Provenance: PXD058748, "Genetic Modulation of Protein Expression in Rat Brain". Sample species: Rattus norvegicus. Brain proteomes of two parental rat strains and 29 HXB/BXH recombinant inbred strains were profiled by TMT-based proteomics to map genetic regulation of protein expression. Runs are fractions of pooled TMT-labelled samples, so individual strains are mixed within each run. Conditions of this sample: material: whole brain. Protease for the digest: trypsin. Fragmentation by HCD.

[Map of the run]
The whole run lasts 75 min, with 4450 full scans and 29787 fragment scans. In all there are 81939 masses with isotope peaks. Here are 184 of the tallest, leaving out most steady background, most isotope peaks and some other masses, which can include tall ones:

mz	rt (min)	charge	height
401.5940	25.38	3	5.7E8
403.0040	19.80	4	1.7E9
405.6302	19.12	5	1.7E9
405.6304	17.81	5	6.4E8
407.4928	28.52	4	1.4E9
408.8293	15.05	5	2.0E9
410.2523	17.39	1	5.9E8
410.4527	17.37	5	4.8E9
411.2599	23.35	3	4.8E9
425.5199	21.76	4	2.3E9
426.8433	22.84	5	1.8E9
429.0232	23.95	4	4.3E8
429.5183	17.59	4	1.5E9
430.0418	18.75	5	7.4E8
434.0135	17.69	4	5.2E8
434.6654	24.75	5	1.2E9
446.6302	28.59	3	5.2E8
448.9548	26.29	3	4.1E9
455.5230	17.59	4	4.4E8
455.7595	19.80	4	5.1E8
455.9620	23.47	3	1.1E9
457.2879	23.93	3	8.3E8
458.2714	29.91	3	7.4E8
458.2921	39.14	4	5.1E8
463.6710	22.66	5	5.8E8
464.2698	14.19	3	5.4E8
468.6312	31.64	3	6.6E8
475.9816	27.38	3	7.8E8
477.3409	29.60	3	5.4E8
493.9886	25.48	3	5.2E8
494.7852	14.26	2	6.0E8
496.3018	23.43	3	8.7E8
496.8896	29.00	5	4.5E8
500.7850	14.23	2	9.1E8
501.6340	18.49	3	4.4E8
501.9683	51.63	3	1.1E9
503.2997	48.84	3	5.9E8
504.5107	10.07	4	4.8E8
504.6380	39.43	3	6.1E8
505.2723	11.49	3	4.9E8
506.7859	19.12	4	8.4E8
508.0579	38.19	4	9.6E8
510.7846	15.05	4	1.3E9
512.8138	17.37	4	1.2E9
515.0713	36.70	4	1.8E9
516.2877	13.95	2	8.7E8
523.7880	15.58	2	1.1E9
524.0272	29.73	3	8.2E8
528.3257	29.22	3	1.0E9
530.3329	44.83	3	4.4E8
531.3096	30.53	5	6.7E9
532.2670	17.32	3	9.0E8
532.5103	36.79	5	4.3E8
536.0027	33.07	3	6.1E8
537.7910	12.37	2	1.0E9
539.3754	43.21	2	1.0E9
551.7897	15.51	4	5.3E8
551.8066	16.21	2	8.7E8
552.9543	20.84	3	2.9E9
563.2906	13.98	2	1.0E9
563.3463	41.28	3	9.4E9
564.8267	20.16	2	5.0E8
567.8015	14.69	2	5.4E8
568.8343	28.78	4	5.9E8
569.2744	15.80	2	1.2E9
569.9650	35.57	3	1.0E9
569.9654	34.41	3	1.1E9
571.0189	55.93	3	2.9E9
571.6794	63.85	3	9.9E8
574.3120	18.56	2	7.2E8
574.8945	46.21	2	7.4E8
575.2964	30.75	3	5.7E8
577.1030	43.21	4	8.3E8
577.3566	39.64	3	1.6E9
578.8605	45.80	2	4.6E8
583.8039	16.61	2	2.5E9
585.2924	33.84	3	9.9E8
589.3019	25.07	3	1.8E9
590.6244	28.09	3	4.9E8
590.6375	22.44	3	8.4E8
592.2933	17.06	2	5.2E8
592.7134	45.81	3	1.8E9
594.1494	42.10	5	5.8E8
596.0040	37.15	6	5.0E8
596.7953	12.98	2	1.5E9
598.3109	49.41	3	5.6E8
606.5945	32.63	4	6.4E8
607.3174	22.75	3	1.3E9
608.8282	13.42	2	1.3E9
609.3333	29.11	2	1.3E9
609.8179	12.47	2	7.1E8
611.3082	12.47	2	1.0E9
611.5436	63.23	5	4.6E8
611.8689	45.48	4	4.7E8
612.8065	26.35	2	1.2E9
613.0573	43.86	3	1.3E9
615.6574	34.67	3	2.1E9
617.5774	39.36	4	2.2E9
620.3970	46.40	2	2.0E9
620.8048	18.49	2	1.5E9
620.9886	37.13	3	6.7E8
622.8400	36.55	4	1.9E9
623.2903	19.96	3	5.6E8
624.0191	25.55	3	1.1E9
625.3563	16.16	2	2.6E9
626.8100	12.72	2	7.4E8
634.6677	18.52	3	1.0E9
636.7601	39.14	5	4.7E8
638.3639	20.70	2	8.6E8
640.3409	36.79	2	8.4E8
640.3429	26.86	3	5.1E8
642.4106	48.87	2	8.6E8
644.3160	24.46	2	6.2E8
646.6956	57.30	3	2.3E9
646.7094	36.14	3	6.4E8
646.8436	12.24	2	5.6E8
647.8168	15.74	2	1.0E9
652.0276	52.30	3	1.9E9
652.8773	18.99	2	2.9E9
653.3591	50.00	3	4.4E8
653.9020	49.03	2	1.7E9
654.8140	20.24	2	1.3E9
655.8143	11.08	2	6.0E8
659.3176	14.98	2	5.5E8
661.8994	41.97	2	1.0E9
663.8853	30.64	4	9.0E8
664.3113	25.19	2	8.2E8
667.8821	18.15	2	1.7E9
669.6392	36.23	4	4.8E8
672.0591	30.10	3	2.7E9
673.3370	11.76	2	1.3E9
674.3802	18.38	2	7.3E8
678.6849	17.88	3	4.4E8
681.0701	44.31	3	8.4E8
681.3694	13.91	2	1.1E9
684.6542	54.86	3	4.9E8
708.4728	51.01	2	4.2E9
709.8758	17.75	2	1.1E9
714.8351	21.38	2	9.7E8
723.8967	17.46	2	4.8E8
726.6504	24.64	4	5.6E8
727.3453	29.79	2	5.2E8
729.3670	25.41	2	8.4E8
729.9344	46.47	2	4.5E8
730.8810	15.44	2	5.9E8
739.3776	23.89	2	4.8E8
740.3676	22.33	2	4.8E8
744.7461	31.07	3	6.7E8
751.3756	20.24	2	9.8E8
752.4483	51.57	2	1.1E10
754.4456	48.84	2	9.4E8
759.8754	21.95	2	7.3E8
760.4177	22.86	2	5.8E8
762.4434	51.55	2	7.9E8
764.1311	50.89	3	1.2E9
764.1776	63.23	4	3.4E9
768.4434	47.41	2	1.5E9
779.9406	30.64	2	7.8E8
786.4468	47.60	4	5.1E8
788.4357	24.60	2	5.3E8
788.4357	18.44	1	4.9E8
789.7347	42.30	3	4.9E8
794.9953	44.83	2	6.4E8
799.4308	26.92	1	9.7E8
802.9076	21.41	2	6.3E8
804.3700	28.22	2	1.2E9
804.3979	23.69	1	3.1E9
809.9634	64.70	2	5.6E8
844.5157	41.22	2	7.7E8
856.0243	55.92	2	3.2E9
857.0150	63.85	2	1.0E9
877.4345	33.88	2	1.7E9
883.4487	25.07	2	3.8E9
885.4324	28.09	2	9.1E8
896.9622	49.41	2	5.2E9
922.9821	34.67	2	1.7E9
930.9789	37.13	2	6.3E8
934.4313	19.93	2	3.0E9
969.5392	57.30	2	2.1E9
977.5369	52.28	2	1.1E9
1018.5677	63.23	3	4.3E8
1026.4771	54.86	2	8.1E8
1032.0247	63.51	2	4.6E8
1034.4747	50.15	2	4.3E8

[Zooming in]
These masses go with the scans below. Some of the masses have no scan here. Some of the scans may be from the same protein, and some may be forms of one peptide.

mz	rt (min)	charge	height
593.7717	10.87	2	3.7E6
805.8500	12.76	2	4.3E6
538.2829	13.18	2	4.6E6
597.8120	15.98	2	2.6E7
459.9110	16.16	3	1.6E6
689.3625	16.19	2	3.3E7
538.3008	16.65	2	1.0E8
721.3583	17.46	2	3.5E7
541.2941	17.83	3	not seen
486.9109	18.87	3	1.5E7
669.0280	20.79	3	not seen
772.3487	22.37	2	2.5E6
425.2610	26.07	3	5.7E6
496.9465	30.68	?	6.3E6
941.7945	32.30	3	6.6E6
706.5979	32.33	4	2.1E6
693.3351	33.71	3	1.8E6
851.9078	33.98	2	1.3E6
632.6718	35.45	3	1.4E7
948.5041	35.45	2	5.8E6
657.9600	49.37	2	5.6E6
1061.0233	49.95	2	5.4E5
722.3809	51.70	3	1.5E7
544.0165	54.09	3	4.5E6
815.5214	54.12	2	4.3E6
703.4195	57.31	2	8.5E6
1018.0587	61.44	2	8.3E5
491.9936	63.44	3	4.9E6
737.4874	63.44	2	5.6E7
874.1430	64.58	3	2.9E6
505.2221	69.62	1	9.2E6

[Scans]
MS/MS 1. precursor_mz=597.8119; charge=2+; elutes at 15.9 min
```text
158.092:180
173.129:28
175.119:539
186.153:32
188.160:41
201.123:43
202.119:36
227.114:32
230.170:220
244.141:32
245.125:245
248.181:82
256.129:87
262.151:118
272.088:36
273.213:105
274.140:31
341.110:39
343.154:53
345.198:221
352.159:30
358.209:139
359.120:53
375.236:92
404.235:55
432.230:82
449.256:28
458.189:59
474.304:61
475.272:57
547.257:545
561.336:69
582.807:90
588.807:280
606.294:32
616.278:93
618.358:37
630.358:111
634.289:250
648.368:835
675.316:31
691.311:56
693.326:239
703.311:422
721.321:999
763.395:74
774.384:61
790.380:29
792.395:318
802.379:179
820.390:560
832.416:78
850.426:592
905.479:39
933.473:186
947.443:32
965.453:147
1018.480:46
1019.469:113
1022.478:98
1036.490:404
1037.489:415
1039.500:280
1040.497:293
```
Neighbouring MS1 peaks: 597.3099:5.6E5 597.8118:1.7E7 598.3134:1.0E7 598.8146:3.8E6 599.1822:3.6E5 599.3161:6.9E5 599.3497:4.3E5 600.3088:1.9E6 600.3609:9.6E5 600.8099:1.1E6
What it could be:
* [TMT6plex]-DSDSSVLSR [0.99]
Source protein: TSC22 domain family, member 2 (Tsc22d2, D3ZDW3)
Peak identities: 721.321 = b5, 648.368 = y6, 850.426 = y8, 820.390 = b6, 547.257 = b3, 175.119 = y1, 703.311 = b5-H2O, 792.395 = a6, 588.807 = precursor-H2O²⁺, 634.289 = b4, 245.125 = y2-NH3, 693.326 = a5, 345.198 = b1, 230.170 = tag ion, 933.473 = b7, 158.092 = y1-NH3, 802.379 = b6-H2O, 358.209 = y3-NH3, 262.151 = y2, 630.358 = y6-H2O, 616.278 = b4-H2O, 375.236 = y3, 256.129 = internal SSV-H2O, 432.230 = b2, 832.416 = y8-H2O, 763.395 = y7, 561.336 = y5, 474.304 = y4, 404.235 = a2, 201.123 = internal LS, 905.479 = a7, 606.294 = a4, 244.141 = y2-H2O, 274.140 = internal SSV, 173.129 = internal LS-CO

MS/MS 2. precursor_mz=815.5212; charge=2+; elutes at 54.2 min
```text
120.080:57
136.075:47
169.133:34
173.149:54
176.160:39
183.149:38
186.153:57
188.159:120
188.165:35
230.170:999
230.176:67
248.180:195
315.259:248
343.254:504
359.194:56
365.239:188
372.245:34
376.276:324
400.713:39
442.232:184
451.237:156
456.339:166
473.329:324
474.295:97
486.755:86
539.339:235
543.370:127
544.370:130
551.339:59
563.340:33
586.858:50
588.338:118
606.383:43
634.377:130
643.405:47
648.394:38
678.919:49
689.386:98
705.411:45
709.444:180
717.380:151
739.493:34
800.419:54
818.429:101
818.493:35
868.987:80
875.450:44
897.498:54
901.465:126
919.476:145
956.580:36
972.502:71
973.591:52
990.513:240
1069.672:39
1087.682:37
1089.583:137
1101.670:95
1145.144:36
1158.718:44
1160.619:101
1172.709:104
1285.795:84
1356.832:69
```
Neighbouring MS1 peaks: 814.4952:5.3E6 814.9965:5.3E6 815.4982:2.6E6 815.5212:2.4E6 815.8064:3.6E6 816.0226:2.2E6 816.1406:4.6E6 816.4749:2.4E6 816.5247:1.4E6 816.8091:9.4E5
What it could be:
* [TMT6plex]-LLSPVFSIAPK[TMT6plex] [0.99]
Source protein: MAM domain-containing glycosylphosphatidylinositol anchor protein 2 (Mdga2, P60756)
Peak identities: 230.170 = tag ion, 343.254 = b1, 473.329 = y2, 376.276 = y1, 315.259 = a1, 456.339 = b2, 544.370 = y3, 543.370 = b3, 120.080 = immonium F, 973.591 = b7, 1087.682 = y8, 739.493 = b5

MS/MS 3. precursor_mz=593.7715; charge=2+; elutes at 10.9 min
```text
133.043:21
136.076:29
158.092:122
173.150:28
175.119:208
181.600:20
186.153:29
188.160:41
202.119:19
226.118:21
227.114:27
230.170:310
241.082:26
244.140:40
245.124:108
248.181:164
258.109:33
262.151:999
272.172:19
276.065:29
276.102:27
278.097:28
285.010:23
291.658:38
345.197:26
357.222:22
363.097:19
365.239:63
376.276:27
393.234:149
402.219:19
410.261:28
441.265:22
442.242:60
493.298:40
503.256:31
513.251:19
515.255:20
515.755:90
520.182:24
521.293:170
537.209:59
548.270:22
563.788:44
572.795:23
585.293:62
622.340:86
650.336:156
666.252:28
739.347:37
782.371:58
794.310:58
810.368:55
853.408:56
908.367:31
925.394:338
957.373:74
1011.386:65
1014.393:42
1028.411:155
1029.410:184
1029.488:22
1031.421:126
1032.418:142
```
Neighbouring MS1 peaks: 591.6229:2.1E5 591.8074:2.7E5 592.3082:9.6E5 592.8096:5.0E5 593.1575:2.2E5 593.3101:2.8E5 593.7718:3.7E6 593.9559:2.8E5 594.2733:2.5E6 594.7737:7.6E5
What it could be:
* [TMT6plex]-YQEC[Carbamidomethyl]DSR [0.99]
Source protein: Glutamate receptor ionotropic, NMDA 1 (Grin1, P35439)
Peak identities: 262.151 = y2, 925.394 = b5, 230.170 = tag ion, 175.119 = y1, 521.293 = b2, 650.336 = b3, 393.234 = b1, 158.092 = y1-NH3, 245.124 = y2-NH3, 622.340 = a3, 365.239 = a1, 537.209 = y4, 794.310 = y6, 782.371 = a4, 810.368 = b4, 244.140 = y2-H2O, 493.298 = a2, 258.109 = internal QE, 908.367 = b5-NH3, 276.065 = internal C[Carbamidomethyl]D, 136.076 = immonium Y, 666.252 = y5, 520.182 = y4-NH3, 133.043 = immonium C(cam), 363.097 = internal C[Carbamidomethyl]DS

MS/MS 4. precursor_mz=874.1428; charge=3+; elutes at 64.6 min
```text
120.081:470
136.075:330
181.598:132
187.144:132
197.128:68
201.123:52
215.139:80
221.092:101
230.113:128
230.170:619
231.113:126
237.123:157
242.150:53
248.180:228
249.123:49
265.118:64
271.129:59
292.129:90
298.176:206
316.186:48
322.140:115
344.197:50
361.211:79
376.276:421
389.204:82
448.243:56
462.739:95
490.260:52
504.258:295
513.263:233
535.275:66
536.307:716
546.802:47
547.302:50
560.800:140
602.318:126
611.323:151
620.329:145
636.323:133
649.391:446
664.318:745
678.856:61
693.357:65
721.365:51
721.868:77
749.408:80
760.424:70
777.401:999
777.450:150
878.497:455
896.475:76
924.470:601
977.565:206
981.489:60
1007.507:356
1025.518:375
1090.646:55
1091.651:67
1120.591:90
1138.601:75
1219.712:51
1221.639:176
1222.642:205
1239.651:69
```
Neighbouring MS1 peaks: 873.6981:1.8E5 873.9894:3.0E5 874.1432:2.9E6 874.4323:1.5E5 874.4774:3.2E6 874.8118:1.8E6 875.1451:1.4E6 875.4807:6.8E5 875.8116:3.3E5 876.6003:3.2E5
What it could be:
* [TMT6plex]-MSSELFTLTYGALVTQLC[Carbamidomethyl]K[TMT6plex] [0.99]
Source protein: Trafficking protein particle complex subunit 3 (Trappc3, Q5U1Z2)
Peak identities: 777.401 = b5, 664.318 = b4, 536.307 = y2, 230.170 = tag ion, 924.470 = b6, 120.081 = immonium F, 878.497 = y5, 649.391 = y3, 376.276 = y1, 1025.518 = b7, 1007.507 = b7-H2O, 136.075 = immonium Y, 977.565 = y6, 298.176 = internal TLT-H2O, 1222.642 = b9-H2O 13C, 1221.639 = b9-H2O, 237.123 = internal TY-CO, 777.450 = y4, 636.323 = a4, 187.144 = internal TL-CO, 230.113 = internal TQ, 231.113 = internal FT-H2O, 322.140 = internal TYG, 221.092 = internal YG, 292.129 = internal YGA, 1120.591 = b8-H2O, 749.408 = a5, 215.139 = internal TL, 361.211 = b1, 896.475 = a6, 1138.601 = b8, 760.424 = y4-NH3, 1239.651 = b9, 197.128 = internal TL-H2O, 1091.651 = y7 13C, 535.275 = b3, 265.118 = internal TY, 448.243 = b2, 1090.646 = y7, 242.150 = internal QL, 201.123 = internal VT, 249.123 = internal FT, 316.186 = internal TLT

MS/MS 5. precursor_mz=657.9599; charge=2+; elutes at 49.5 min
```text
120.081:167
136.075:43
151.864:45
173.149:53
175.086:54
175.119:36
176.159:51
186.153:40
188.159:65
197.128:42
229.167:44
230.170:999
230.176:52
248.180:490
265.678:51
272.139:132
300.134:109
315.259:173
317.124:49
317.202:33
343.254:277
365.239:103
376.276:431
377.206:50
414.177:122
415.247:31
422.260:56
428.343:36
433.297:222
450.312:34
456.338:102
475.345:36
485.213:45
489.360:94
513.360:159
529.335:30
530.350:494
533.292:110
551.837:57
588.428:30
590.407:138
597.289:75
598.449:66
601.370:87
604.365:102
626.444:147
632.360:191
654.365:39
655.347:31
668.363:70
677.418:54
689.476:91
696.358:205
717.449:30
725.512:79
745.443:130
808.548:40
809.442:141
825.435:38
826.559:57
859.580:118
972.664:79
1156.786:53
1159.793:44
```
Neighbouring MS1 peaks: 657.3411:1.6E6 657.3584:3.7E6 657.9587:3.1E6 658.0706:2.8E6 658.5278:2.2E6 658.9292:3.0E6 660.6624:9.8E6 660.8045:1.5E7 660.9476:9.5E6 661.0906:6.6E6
What it could be:
* [TMT6plex]-LIGIVTLK[TMT6plex] [0.99]
Source protein: Chloride channel protein 2 (Clcn2, P35525)
Peak identities: 230.170 = tag ion, 376.276 = y1, 343.254 = b1, 315.259 = a1, 513.360 = b3, 626.444 = b4, 590.407 = y3, 859.580 = y6, 456.338 = b2, 489.360 = y2, 689.476 = y4, 725.512 = b5, 972.664 = y7, 598.449 = a4, 826.559 = b6, 808.548 = b6-H2O, 428.343 = a2

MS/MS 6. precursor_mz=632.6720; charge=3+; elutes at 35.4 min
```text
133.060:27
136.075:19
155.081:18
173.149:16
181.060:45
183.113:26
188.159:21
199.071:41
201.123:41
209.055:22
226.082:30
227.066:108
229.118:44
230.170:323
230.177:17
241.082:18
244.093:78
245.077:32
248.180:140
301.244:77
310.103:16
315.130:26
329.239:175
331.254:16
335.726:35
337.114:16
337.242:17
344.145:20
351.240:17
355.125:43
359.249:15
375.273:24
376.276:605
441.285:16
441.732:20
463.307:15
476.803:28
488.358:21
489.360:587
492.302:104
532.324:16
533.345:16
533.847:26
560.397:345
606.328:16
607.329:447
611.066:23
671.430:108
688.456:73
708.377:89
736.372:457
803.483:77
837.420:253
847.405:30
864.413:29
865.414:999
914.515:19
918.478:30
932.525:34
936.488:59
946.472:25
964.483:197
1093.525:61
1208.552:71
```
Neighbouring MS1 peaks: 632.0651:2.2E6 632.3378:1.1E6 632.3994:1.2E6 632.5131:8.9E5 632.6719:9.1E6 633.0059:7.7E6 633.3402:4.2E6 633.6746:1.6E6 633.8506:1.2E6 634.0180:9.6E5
What it could be:
* [TMT6plex]-VYDEEVEDQALK[TMT6plex] [0.99]
Source protein: WASH complex subunit 2 (Washc2, Q80X08)
Peak identities: 865.414 = b5, 376.276 = y1, 489.360 = y2, 736.372 = b4, 607.329 = b3, 560.397 = y3, 230.170 = tag ion, 837.420 = a5, 964.483 = b6, 329.239 = b1, 671.430 = y4-NH3, 227.066 = internal DE-H2O, 492.302 = b2, 708.377 = a4, 244.093 = internal DQ, 301.244 = a1, 803.483 = y5, 688.456 = y4, 1208.552 = b8, 1093.525 = b7, 936.488 = a6, 229.118 = internal EV, 201.123 = internal EV-CO, 932.525 = y6, 245.077 = internal DE, 847.405 = b5-H2O, 315.130 = internal DQA, 946.472 = b6-H2O, 344.145 = internal VED, 136.075 = immonium Y, 914.515 = y6-H2O, 359.249 = y1-NH3

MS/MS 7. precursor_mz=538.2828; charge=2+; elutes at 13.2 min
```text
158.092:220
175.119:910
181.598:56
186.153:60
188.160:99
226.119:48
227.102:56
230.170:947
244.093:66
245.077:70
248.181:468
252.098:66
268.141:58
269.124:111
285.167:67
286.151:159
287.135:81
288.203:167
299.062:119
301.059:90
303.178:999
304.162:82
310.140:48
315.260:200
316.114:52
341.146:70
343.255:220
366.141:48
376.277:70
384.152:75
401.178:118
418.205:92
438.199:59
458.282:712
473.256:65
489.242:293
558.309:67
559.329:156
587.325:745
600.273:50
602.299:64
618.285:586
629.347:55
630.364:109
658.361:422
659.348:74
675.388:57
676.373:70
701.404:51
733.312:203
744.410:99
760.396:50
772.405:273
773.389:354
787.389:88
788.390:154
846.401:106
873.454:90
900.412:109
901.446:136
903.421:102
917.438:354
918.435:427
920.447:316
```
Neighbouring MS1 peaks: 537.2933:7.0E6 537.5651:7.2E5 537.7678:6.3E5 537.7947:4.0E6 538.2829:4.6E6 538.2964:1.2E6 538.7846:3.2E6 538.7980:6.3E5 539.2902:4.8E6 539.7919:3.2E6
What it could be:
* [TMT6plex]-DLEANER [0.45]
* [TMT6plex]-LDEAENR [0.20]
* [TMT6plex]-EDLADQR [0.05]
Peak identities, taking the likeliest candidate: 230.170 = tag ion, 175.119 = y1, 587.325 = b3, 458.282 = b2, 618.285 = y5, 658.361 = b4, 489.242 = y4, 772.405 = b5, 158.092 = y1-NH3, 286.151 = y2-H2O, 559.329 = a3, 901.446 = b6, 401.178 = y3-NH3, 630.364 = a4, 744.410 = a5, 418.205 = y3, 873.454 = a6, 304.162 = y2, 287.135 = y2-NH3, 244.093 = internal NE, 600.273 = y5-H2O

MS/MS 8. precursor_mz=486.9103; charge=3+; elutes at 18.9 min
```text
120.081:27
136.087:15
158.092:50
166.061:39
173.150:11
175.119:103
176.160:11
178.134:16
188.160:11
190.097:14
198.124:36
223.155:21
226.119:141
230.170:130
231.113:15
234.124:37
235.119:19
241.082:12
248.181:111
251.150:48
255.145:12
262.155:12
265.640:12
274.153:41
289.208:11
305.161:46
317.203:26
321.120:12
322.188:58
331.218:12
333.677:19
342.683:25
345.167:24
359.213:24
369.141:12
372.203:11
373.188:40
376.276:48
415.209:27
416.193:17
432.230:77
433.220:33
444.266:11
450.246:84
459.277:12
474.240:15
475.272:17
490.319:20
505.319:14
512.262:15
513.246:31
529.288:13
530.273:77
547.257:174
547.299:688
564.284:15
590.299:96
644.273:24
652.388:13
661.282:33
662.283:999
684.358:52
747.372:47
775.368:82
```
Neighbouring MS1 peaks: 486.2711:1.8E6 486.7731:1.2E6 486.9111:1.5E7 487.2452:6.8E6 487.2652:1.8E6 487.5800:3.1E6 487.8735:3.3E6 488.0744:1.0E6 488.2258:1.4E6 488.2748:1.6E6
What it could be:
* [TMT6plex]-SDDDIHPQFR [0.99]
Source protein: Protein N-terminal glutamine amidohydrolase (Ntaq1, Q5BJV9)
Peak identities: 662.283 = b4, 547.299 = y4, 547.257 = b3, 226.119 = internal PQ, 230.170 = tag ion, 175.119 = y1, 450.246 = y3, 775.368 = b5, 432.230 = b2, 530.273 = y4-NH3, 322.188 = y2, 684.358 = y5, 158.092 = y1-NH3, 251.150 = internal IH, 747.372 = a5, 305.161 = y2-NH3, 274.153 = y4²⁺, 373.188 = internal PQF, 198.124 = internal PQ-CO, 433.220 = y3-NH3, 120.081 = immonium F, 317.203 = b1, 342.683 = y5²⁺, 644.273 = b4-H2O, 223.155 = internal IH-CO, 235.119 = internal HP, 529.288 = y4-H2O, 265.640 = y4-NH3²⁺, 289.208 = a1

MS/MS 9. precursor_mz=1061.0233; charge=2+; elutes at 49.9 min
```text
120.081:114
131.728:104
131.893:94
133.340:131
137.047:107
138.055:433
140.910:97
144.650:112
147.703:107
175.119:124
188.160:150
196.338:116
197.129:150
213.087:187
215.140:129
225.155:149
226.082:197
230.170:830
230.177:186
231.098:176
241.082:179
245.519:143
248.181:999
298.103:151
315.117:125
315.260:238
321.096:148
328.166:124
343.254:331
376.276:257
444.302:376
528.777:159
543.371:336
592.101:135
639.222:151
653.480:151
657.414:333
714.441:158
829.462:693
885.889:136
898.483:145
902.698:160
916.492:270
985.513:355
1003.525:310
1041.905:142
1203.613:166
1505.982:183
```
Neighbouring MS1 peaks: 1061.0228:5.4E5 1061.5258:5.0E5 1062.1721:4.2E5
What it could be:
* [TMT6plex]-ITVNGDSSAETEELANEI [0.99]
Source protein: N(alpha)-acetyltransferase 15, NatA auxiliary subunit (Naa15, D3ZD89)
Peak identities: 230.170 = tag ion, 829.462 = b6, 444.302 = b2, 985.513 = b8-H2O, 543.371 = b3, 657.414 = b4, 343.254 = b1, 1003.525 = b8, 916.492 = b7, 315.260 = a1, 1203.613 = b10, 714.441 = b5, 898.483 = b7-H2O

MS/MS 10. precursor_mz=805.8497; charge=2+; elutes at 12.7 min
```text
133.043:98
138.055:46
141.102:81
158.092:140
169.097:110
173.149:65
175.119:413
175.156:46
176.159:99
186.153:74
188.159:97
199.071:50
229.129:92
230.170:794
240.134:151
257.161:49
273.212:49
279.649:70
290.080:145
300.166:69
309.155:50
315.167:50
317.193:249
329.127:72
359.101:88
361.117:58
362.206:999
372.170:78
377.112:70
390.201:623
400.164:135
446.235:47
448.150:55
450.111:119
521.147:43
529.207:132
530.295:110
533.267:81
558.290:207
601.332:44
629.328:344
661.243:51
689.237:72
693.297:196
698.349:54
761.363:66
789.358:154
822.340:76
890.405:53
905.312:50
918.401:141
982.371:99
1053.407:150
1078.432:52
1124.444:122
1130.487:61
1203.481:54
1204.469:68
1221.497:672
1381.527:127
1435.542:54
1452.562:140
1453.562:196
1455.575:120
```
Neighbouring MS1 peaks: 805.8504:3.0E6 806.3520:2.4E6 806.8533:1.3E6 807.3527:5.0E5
What it could be:
* [TMT6plex]-C[Carbamidomethyl]PAAC[Carbamidomethyl]EC[Carbamidomethyl]SEAAR [0.99]
Source protein: Trophoblast glycoprotein (Tpbg, Q5PQV5)
Peak identities: 362.206 = a1, 230.170 = tag ion, 1221.497 = y11, 390.201 = b1, 175.119 = y1, 629.328 = b4, 317.193 = y3, 558.290 = b3, 693.297 = y6, 789.358 = b5, 240.134 = internal PAA, 1053.407 = y9, 290.080 = internal C[Carbamidomethyl]E, 918.401 = b6, 158.092 = y1-NH3, 400.164 = internal PAAC[Carbamidomethyl], 529.207 = internal PAAC[Carbamidomethyl]E, 1124.444 = y10, 450.111 = internal C[Carbamidomethyl]EC[Carbamidomethyl], 169.097 = internal PA, 530.295 = a3, 982.371 = y8, 133.043 = immonium C(cam), 229.129 = y2-NH3, 359.101 = internal EC[Carbamidomethyl]S-H2O, 141.102 = internal PA-CO, 533.267 = y5, 822.340 = y7, 689.237 = internal PAAC[Carbamidomethyl]EC[Carbamidomethyl], 377.112 = internal EC[Carbamidomethyl]S, 300.166 = y3-NH3, 1204.469 = y11-NH3, 761.363 = a5, 361.117 = internal AC[Carbamidomethyl]E, 448.150 = internal C[Carbamidomethyl]SEA, 1203.481 = y11-H2O, 890.405 = a6, 1078.432 = b7, 446.235 = y4, 601.332 = a4, 521.147 = internal AC[Carbamidomethyl]EC[Carbamidomethyl]

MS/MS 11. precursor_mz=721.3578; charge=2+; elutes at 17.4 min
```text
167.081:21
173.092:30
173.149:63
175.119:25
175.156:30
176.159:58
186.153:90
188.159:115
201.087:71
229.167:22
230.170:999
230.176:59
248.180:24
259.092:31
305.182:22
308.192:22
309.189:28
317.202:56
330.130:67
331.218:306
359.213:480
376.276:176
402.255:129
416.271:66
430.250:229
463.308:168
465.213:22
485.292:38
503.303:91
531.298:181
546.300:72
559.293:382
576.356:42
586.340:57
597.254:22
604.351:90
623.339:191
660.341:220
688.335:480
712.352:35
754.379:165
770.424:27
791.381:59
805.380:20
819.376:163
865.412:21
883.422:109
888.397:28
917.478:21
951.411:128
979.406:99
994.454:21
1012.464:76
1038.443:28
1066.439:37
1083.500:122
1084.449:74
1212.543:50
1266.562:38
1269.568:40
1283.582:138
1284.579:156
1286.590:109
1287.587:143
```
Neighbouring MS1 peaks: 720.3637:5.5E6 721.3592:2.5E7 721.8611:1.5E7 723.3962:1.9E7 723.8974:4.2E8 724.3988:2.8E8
What it could be:
* [TMT6plex]-EAEEMC[Carbamidomethyl]SK[TMT6plex] [0.99]
Source protein: N(alpha)-acetyltransferase 15, NatA auxiliary subunit (Naa15, D3ZD89)
Peak identities: 230.170 = tag ion, 359.213 = b1, 688.335 = b4, 559.293 = b3, 331.218 = a1, 430.250 = b2, 660.341 = a4, 623.339 = y3, 531.298 = a3, 376.276 = y1, 463.308 = y2, 754.379 = y4, 819.376 = b5, 402.255 = a2, 951.411 = a6, 1083.500 = y7, 883.422 = y5, 979.406 = b6, 1012.464 = y6, 201.087 = internal AE, 330.130 = internal AEE, 791.381 = a5, 1066.439 = b7, 712.352 = precursor-H2O²⁺, 259.092 = internal EE, 173.092 = internal AE-CO, 1038.443 = a7, 994.454 = y6-H2O, 865.412 = y5-H2O

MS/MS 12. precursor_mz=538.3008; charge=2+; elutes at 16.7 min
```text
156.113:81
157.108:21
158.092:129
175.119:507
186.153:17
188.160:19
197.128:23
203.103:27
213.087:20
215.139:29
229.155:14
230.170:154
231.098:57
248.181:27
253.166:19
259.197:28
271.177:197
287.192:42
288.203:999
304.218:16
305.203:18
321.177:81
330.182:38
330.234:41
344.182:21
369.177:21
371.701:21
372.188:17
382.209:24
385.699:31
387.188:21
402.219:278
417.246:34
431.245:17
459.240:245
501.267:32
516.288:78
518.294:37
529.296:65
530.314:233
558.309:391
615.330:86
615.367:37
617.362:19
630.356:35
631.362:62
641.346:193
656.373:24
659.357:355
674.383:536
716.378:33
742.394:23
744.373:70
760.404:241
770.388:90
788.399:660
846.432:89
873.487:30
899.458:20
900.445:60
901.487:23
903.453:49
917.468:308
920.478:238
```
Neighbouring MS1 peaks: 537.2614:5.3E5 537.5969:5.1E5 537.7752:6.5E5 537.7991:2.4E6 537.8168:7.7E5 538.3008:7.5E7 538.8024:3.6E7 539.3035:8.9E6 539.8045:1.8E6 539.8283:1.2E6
What it could be:
* [TMT6plex]-GDGVTEIR [0.99]
Source protein: Trafficking protein particle complex subunit 3 (Trappc3, Q5U1Z2)
Peak identities: 288.203 = y2, 788.399 = b6, 674.383 = y6, 175.119 = y1, 558.309 = b4, 659.357 = b5, 402.219 = b2, 459.240 = b3, 760.404 = a6, 530.314 = a4, 271.177 = y2-NH3, 641.346 = b5-H2O, 230.170 = tag ion, 158.092 = y1-NH3, 770.388 = b6-H2O, 529.296 = precursor-H2O²⁺, 631.362 = a5, 231.098 = internal TE, 287.192 = b1, 518.294 = y4, 417.246 = y3, 501.267 = y4-NH3, 873.487 = a7, 259.197 = a1, 203.103 = internal TE-CO, 656.373 = y6-H2O, 901.487 = b7, 387.188 = internal GVTE, 344.182 = internal TEI, 157.108 = y1-H2O, 213.087 = internal TE-H2O, 617.362 = y5, 431.245 = a3

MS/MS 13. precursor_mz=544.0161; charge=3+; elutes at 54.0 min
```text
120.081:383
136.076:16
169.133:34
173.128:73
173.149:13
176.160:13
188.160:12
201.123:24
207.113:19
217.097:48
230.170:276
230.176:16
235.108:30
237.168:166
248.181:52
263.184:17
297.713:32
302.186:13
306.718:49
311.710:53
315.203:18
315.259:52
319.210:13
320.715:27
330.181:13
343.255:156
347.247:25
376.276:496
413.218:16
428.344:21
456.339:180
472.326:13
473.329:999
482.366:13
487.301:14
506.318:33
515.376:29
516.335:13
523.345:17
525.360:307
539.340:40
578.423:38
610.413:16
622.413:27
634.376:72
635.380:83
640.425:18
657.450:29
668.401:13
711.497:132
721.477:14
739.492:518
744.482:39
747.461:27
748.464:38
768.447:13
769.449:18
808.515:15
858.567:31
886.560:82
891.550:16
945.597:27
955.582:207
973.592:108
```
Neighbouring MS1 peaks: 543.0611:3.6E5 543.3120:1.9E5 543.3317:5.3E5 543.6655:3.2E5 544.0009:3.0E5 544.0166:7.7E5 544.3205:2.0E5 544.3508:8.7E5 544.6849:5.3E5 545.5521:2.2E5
The same neutral mass as scan 2, at another charge and at about the same time. The peaks in common include that scan's b1, b2, b5, b7, y1 and y2.
What it could be:
* [TMT6plex]-LLSPVFSIAPK[TMT6plex] [0.99]
Source protein: MAM domain-containing glycosylphosphatidylinositol anchor protein 2 (Mdga2, P60756)
Peak identities: 473.329 = y2, 739.492 = b5, 376.276 = y1, 120.081 = immonium F, 525.360 = b3-H2O, 230.170 = tag ion, 955.582 = b7-H2O, 456.339 = b2, 237.168 = y2²⁺, 343.255 = b1, 711.497 = a5, 973.592 = b7, 886.560 = b6, 173.128 = internal LS-CO, 315.259 = a1, 217.097 = internal FS-H2O, 744.482 = y5, 858.567 = a6, 235.108 = internal FS, 515.376 = a3, 657.450 = y4, 622.413 = b4-H2O, 320.715 = y4-NH3²⁺, 945.597 = a7, 201.123 = internal LS, 428.344 = a2, 207.113 = internal FS-CO, 640.425 = b4, 891.550 = y6, 487.301 = y7-NH3²⁺, 721.477 = b5-H2O

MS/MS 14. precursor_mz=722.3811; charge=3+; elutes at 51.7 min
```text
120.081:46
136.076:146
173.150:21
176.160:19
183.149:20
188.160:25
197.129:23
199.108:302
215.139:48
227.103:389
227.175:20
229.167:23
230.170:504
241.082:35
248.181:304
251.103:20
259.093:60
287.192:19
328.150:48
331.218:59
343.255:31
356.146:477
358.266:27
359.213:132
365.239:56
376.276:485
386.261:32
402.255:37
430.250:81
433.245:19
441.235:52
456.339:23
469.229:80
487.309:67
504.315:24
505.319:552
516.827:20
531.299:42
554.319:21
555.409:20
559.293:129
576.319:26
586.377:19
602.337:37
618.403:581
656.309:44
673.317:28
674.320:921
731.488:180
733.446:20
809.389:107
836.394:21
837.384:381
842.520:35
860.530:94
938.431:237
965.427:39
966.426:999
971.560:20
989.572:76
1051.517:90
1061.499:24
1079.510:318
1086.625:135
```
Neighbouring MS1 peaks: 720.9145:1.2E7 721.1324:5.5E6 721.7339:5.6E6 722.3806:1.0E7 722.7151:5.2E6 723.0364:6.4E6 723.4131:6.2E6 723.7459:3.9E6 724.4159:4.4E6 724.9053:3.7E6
What it could be:
* [TMT6plex]-EAEDYELPEEILEK[TMT6plex] [0.99]
Source protein: Disks large-associated protein 3 (Dlgap3, P97838)
Peak identities: 966.426 = b6, 674.320 = b4, 618.403 = y3, 505.319 = y2, 230.170 = tag ion, 376.276 = y1, 356.146 = internal PEE, 227.103 = internal PE, 837.384 = b5, 1079.510 = b7, 199.108 = internal PE-CO, 938.431 = a6, 731.488 = y4, 136.076 = immonium Y, 1086.625 = y7, 359.213 = b1, 559.293 = b3, 809.389 = a5, 860.530 = y5, 1051.517 = a7, 430.250 = b2, 469.229 = internal ELPE, 989.572 = y6, 487.309 = y2-H2O, 259.093 = internal EE, 331.218 = a1, 656.309 = b4-H2O, 531.299 = a3, 402.255 = a2, 241.082 = internal EE-H2O, 842.520 = y5-H2O, 358.266 = y1-H2O, 1061.499 = b7-H2O, 227.175 = internal IL, 971.560 = y6-H2O

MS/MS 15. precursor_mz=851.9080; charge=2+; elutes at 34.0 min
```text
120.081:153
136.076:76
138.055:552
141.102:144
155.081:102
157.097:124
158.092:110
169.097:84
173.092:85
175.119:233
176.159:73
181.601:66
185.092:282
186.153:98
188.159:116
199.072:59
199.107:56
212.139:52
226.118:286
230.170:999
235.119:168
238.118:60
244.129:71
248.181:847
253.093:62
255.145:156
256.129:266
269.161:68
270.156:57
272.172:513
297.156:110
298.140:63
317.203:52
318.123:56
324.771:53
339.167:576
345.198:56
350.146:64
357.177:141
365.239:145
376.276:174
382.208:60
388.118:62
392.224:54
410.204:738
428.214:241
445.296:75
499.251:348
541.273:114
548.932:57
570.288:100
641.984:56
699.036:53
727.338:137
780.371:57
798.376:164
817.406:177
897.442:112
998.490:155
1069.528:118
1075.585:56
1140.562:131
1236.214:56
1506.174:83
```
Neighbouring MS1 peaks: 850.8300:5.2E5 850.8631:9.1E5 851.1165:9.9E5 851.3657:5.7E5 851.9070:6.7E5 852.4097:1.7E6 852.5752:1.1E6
What it could be:
* [Acetyl]-AAATAAAATVAGEGM[Oxidation]EPR [0.90]
Source protein: Chloride channel protein 2 (Clcn2, P35525)
Peak identities: 410.204 = b5-H2O, 339.167 = b4-H2O, 272.172 = y2, 499.251 = b6, 226.118 = internal AAT-H2O, 185.092 = b2, 256.129 = b3, 428.214 = b5, 175.119 = y1, 798.376 = y8-CH4SO, 255.145 = y2-NH3, 998.490 = y10-CH4SO, 357.177 = b4, 727.338 = y7-CH4SO, 1140.562 = y12-CH4SO, 157.097 = a2, 1069.528 = y11-CH4SO, 541.273 = y5-CH4SO, 897.442 = y9-CH4SO, 158.092 = y1-NH3, 570.288 = b7, 244.129 = internal AAT, 238.118 = b3-H2O

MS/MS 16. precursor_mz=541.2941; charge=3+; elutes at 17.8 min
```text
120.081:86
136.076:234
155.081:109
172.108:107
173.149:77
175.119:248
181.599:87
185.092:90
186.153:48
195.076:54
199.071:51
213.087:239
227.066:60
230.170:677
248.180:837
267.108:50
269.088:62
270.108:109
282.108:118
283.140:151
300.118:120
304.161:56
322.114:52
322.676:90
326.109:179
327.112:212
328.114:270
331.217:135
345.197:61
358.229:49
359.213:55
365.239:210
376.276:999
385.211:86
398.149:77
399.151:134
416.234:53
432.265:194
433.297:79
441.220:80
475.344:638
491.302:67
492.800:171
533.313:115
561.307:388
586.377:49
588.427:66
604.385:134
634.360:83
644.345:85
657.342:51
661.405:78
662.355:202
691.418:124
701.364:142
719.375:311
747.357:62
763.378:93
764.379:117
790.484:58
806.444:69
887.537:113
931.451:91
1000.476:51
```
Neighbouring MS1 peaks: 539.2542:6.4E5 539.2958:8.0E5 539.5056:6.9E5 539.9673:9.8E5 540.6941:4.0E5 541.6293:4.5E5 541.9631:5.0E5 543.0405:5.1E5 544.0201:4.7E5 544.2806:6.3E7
What it could be:
* [TMT6plex]-TTETGPDSEVK[TMT6plex] [0.99]
Source protein: Band 4.1-like protein 1 (Epb41l1, Q9WTP0)
Peak identities: 376.276 = y1, 230.170 = tag ion, 475.344 = y2, 561.307 = b3, 719.375 = b5, 662.355 = b4, 432.265 = b2, 701.364 = b5-H2O, 331.217 = b1, 604.385 = y3, 691.418 = y4, 300.118 = internal PDS, 282.108 = internal PDS-H2O, 533.313 = a3, 270.108 = internal GPD, 931.451 = b7, 644.345 = b4-H2O, 634.360 = a4, 806.444 = y5, 1000.476 = b8-H2O, 586.377 = y3-H2O

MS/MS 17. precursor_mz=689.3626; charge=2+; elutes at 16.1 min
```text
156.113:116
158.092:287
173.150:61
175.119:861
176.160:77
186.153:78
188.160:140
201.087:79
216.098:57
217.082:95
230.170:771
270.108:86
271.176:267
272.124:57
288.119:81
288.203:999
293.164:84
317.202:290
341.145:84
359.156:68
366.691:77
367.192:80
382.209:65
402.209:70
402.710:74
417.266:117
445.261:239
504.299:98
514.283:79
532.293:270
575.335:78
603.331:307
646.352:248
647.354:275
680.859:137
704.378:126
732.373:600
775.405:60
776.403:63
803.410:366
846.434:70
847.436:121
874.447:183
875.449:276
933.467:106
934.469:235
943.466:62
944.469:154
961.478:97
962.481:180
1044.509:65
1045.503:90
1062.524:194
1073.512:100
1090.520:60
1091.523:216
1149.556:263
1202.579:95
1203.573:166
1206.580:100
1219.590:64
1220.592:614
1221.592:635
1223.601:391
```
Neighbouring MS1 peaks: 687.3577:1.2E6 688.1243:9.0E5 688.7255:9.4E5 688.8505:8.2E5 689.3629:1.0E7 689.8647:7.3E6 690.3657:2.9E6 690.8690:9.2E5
What it could be:
* [TMT6plex]-SQSAEAASELR [0.99]
Source protein: a variant or close relative of WASH complex subunit 2 (Washc2, Q80X08)
Peak identities: 288.203 = y2, 175.119 = y1, 230.170 = tag ion, 732.373 = b5, 803.410 = b6, 603.331 = b4, 317.202 = b1, 158.092 = y1-NH3, 532.293 = b3, 271.176 = y2-NH3, 646.352 = y6, 445.261 = b2, 1062.524 = a9, 874.447 = b7, 704.378 = a5, 417.266 = a2, 933.467 = y9, 504.299 = a3, 961.478 = b8, 217.082 = internal SE, 270.108 = internal SAE-H2O, 288.119 = internal SAE, 201.087 = internal AE, 514.283 = b3-H2O, 575.335 = a4, 846.434 = y8, 359.156 = internal SAEA, 943.466 = b8-H2O, 1090.520 = b9, 272.124 = internal AEA, 216.098 = internal QS

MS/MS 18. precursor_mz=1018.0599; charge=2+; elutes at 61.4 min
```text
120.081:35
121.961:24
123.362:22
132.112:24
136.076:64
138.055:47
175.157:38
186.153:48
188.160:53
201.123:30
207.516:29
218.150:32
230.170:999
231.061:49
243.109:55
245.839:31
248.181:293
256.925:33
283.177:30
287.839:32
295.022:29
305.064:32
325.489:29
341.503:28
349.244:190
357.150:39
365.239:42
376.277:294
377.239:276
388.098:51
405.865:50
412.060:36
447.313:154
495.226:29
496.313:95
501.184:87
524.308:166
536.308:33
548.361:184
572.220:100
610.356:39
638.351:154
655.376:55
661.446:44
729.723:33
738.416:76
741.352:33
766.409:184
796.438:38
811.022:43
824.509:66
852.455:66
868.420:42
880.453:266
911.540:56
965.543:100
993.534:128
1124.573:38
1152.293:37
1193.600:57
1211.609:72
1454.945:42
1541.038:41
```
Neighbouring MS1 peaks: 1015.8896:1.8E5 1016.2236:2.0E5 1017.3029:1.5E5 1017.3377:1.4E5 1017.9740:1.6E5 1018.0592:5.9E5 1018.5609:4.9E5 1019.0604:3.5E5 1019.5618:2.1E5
What it could be:
* [TMT6plex]-FFNQNIMSYITAK[TMT6plex] [0.99]
Source protein: Striatin-interacting protein 1 (Strip1, G3V8E2)
Peak identities: 230.170 = tag ion, 376.277 = y1, 377.239 = b1, 880.453 = b5, 349.244 = a1, 548.361 = y3, 766.409 = b4, 524.308 = b2, 638.351 = b3, 447.313 = y2, 993.534 = b6, 965.543 = a6, 496.313 = a2, 738.416 = a4, 1211.609 = b8, 852.455 = a5, 824.509 = y5, 136.076 = immonium Y, 1193.600 = b8-H2O, 911.540 = y6, 243.109 = internal NQ, 661.446 = y4, 610.356 = a3, 357.150 = internal NQN, 1124.573 = b7, 120.081 = immonium F, 495.226 = internal IMSY

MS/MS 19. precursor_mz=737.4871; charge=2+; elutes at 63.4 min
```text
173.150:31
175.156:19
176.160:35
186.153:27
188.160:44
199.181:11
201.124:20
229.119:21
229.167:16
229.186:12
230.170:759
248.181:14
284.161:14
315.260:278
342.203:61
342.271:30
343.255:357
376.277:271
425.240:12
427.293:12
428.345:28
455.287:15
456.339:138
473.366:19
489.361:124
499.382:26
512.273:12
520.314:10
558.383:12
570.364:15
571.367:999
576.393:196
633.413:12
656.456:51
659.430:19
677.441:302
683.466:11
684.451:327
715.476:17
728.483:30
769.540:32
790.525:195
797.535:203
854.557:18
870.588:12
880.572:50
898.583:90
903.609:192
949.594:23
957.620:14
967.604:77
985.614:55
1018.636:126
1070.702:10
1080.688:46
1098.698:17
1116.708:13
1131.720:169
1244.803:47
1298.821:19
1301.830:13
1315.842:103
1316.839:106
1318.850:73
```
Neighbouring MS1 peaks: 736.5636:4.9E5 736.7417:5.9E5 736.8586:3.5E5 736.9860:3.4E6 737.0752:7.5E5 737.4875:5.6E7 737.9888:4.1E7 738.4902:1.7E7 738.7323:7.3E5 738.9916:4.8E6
What it could be:
* [TMT6plex]-ILDIITSLK[TMT6plex] [0.99]
Source protein: Beta-hexosaminidase subunit beta (Hexb, Q6AXR4)
Peak identities: 571.367 = b3, 230.170 = tag ion, 343.255 = b1, 684.451 = b4, 677.441 = y4, 315.260 = a1, 376.277 = y1, 797.535 = b5, 576.393 = y3, 790.525 = y5, 903.609 = y6, 1131.720 = y8, 456.339 = b2, 1018.636 = y7, 489.361 = y2, 898.583 = b6, 967.604 = b7-H2O, 342.203 = internal LDI, 985.614 = b7, 656.456 = a4, 880.572 = b6-H2O, 1080.688 = b8-H2O, 769.540 = a5, 728.483 = precursor-H2O²⁺, 428.345 = a2, 229.119 = internal LD, 201.124 = internal SL, 659.430 = y4-H2O, 1098.698 = b8, 455.287 = internal LDII, 957.620 = a7, 558.383 = y3-H2O, 870.588 = a6, 1070.702 = a8

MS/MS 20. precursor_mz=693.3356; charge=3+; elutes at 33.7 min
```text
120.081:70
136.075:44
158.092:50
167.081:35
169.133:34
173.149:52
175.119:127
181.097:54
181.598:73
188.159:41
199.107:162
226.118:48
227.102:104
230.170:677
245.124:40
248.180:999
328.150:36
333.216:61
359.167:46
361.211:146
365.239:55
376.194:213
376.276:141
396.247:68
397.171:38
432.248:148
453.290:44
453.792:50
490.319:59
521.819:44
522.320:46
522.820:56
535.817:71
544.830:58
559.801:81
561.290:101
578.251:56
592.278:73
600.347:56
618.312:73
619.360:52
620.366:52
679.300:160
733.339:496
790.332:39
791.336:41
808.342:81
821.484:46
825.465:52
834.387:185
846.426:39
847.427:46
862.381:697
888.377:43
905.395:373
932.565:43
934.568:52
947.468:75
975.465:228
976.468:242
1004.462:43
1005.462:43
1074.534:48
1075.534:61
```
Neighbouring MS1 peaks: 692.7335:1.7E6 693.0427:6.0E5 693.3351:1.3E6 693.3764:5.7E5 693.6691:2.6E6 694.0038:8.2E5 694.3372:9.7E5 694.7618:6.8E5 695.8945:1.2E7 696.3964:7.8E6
What it could be:
* [TMT6plex]-MAEGDELVVPETSDNSR [0.99]
Source protein: Serine/threonine-protein kinase MRCK alpha (Cdc42bpa, O54874)
Peak identities: 862.381 = b6, 230.170 = tag ion, 733.339 = b5, 905.395 = y8, 976.468 = b7 13C, 975.465 = b7, 376.194 = y3, 834.387 = a6, 199.107 = internal PE-CO, 679.300 = y6, 432.248 = b2, 361.211 = b1, 175.119 = y1, 227.102 = internal PE, 561.290 = b3, 808.342 = y7, 947.468 = a7, 618.312 = b4, 333.216 = a1, 1075.534 = b8 13C, 578.251 = y5, 158.092 = y1-NH3, 1074.534 = b8, 359.167 = y3-NH3, 1005.462 = y9 13C, 1004.462 = y9, 888.377 = y8-NH3, 245.124 = y2-NH3, 790.332 = y7-H2O, 328.150 = internal PET

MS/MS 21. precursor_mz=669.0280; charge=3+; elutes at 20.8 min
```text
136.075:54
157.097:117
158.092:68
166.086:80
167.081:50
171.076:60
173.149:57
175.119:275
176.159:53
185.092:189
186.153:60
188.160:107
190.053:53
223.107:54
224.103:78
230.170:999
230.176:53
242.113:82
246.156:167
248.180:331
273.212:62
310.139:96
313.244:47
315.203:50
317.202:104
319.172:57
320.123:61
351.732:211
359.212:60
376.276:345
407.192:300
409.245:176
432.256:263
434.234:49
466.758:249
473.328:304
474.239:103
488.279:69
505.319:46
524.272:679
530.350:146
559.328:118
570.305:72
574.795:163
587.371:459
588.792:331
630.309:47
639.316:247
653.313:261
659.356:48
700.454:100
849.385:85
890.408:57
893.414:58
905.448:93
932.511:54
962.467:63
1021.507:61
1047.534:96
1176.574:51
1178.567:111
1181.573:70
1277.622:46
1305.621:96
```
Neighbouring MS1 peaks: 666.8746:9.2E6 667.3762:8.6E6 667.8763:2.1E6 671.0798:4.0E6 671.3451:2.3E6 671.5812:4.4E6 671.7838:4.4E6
What it could be:
* [TMT6plex]-K[TMT6plex]DDDDEEIGGPK[TMT6plex] [0.99]
Source protein: N(alpha)-acetyltransferase 15, NatA auxiliary subunit (Naa15, D3ZD89)
Peak identities: 230.170 = tag ion, 524.272 = b5²⁺, 587.371 = y4, 376.276 = y1, 588.792 = b6²⁺, 473.328 = y2, 653.313 = b7²⁺, 466.758 = b4²⁺, 351.732 = b2²⁺, 409.245 = b3²⁺, 530.350 = y3, 700.454 = y5, 1305.621 = b7, 1047.534 = b5, 932.511 = b4, 1176.574 = b6, 1277.622 = a7

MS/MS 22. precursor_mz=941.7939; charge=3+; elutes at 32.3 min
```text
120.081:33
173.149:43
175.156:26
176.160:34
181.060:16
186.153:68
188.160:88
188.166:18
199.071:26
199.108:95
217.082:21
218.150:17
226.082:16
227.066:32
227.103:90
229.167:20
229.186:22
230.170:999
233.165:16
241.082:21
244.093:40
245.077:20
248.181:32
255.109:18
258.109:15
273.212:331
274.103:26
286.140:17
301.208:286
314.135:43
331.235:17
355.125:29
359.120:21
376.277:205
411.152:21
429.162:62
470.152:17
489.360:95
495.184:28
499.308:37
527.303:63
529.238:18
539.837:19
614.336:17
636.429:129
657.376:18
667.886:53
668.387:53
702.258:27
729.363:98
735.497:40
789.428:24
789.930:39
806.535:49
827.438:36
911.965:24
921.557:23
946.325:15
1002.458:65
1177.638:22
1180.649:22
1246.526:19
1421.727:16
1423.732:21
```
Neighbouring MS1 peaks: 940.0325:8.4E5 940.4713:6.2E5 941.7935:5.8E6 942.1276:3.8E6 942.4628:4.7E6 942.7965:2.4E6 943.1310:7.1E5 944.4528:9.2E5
What it could be:
* [TMT6plex]-APESDTGDEDQDQERDAVFLK[TMT6plex] [0.99]
Source protein: Band 4.1-like protein 1 (Epb41l1, Q9WTP0)
Peak identities: 230.170 = tag ion, 273.212 = a1, 301.208 = b1, 376.277 = y1, 636.429 = y3, 729.363 = b5, 489.360 = y2, 1002.458 = b8, 527.303 = b3, 429.162 = internal PESD, 668.387 = y9²⁺ 13C, 667.886 = y9²⁺, 806.535 = y5, 314.135 = internal PES, 735.497 = y4, 789.930 = y11²⁺ 13C, 499.308 = a3, 120.081 = immonium F, 274.103 = internal DTG, 789.428 = y11²⁺, 921.557 = y6, 359.120 = internal DQD, 1246.526 = b10, 529.238 = internal DQER, 286.140 = internal DAV, 614.336 = b4

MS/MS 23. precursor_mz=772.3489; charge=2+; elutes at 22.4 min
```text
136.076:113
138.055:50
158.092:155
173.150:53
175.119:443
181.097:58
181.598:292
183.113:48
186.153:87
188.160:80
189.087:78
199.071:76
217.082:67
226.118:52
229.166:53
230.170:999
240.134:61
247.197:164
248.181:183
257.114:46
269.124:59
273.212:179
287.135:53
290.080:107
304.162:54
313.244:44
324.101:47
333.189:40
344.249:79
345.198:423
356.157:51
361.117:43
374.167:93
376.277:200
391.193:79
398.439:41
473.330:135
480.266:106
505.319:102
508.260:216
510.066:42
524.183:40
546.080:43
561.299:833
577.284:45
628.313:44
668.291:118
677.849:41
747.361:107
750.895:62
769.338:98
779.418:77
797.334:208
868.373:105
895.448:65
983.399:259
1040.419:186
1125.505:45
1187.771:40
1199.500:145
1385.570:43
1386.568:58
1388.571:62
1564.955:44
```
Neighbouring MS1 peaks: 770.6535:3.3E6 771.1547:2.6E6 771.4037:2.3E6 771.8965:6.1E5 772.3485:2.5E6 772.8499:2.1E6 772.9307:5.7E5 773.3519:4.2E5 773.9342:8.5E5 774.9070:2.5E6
What it could be:
* [TMT6plex]-DYC[Carbamidomethyl]EADGLSER [0.99]
Source protein: Band 4.1-like protein 1 (Epb41l1, Q9WTP0)
Peak identities: 230.170 = tag ion, 561.299 = y5, 175.119 = y1, 345.198 = b1, 983.399 = b6, 508.260 = b2, 797.334 = b4, 1040.419 = b7, 158.092 = y1-NH3, 1199.500 = y10, 668.291 = b3, 136.076 = immonium Y, 747.361 = y7, 290.080 = internal C[Carbamidomethyl]E, 480.266 = a2, 868.373 = b5, 769.338 = a4, 374.167 = y3-NH3, 391.193 = y3, 189.087 = internal SE-CO, 199.071 = internal SE-H2O, 217.082 = internal SE, 304.162 = y2, 287.135 = y2-NH3, 324.101 = internal YC[Carbamidomethyl], 361.117 = internal C[Carbamidomethyl]EA, 524.183 = internal YC[Carbamidomethyl]EA

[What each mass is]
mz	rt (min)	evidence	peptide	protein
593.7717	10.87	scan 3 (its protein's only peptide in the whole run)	[TMT6plex]-YQEC[Carbamidomethyl]DSR	Grin1 (rests on one peptide)
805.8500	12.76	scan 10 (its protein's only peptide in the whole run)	[TMT6plex]-C[Carbamidomethyl]PAAC[Carbamidomethyl]EC[Carbamidomethyl]SEAAR	Tpbg (rests on one peptide)
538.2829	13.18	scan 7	[TMT6plex]-DLEANER (only a guess)	-
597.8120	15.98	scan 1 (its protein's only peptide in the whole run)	[TMT6plex]-DSDSSVLSR	Tsc22d2 (rests on one peptide)
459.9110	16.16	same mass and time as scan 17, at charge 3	[TMT6plex]-SQSAEAASELR	a variant or close relative of Washc2
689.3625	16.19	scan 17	[TMT6plex]-SQSAEAASELR	a variant or close relative of Washc2
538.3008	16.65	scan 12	[TMT6plex]-GDGVTEIR	Trappc3
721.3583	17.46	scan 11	[TMT6plex]-EAEEMC[Carbamidomethyl]SK[TMT6plex]	Naa15
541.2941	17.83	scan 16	[TMT6plex]-TTETGPDSEVK[TMT6plex]	Epb41l1
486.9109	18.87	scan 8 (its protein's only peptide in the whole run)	[TMT6plex]-SDDDIHPQFR	Ntaq1 (rests on one peptide)
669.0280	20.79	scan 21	[TMT6plex]-K[TMT6plex]DDDDEEIGGPK[TMT6plex]	Naa15
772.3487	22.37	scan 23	[TMT6plex]-DYC[Carbamidomethyl]EADGLSER	Epb41l1
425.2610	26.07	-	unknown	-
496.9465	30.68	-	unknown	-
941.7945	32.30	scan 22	[TMT6plex]-APESDTGDEDQDQERDAVFLK[TMT6plex]	Epb41l1
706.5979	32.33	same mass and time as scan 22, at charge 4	[TMT6plex]-APESDTGDEDQDQERDAVFLK[TMT6plex]	Epb41l1
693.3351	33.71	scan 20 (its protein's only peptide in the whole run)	[TMT6plex]-MAEGDELVVPETSDNSR	Cdc42bpa (rests on one peptide)
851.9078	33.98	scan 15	[Acetyl]-AAATAAAATVAGEGM[Oxidation]EPR	Clcn2
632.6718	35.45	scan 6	[TMT6plex]-VYDEEVEDQALK[TMT6plex]	Washc2
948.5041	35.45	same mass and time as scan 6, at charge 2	[TMT6plex]-VYDEEVEDQALK[TMT6plex]	Washc2
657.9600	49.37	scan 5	[TMT6plex]-LIGIVTLK[TMT6plex]	Clcn2
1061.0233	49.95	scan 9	[TMT6plex]-ITVNGDSSAETEELANEI	Naa15
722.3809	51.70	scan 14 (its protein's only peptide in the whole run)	[TMT6plex]-EAEDYELPEEILEK[TMT6plex]	Dlgap3 (rests on one peptide)
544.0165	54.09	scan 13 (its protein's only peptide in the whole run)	[TMT6plex]-LLSPVFSIAPK[TMT6plex]	Mdga2 (rests on one peptide)
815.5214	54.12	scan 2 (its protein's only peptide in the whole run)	[TMT6plex]-LLSPVFSIAPK[TMT6plex]	Mdga2 (rests on one peptide)
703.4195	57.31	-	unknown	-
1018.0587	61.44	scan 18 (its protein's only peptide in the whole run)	[TMT6plex]-FFNQNIMSYITAK[TMT6plex]	Strip1 (rests on one peptide)
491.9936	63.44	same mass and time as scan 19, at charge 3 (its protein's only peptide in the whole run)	[TMT6plex]-ILDIITSLK[TMT6plex]	Hexb (rests on one peptide)
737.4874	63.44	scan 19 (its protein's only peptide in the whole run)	[TMT6plex]-ILDIITSLK[TMT6plex]	Hexb (rests on one peptide)
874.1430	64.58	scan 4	[TMT6plex]-MSSELFTLTYGALVTQLC[Carbamidomethyl]K[TMT6plex]	Trappc3
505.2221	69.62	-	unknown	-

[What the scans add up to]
- Scans 4 and 12: 2 peptides of Trafficking protein particle complex subunit 3 (Trappc3, Q5U1Z2). These scans cover residues 14-32 and 157-164 of its 180 residues.
- Scans 5 and 15: 2 peptides of Chloride channel protein 2 (Clcn2, P35525). These scans cover residues 2-19 and 835-842 of its 907 residues.
- Scans 6 and 17: 2 peptides of WASH complex subunit 2 (Washc2, Q80X08) or of its close relatives.
- Scans 9, 11 and 21: 3 peptides of N(alpha)-acetyltransferase 15, NatA auxiliary subunit (Naa15, D3ZD89). These scans cover residues 460-467, 628-639 and 848-865 of its 865 residues.
- Scans 16, 22 and 23: 3 peptides of Band 4.1-like protein 1 (Epb41l1, Q9WTP0). These scans cover residues 2-12, 67-77 and 575-595 of its 879 residues.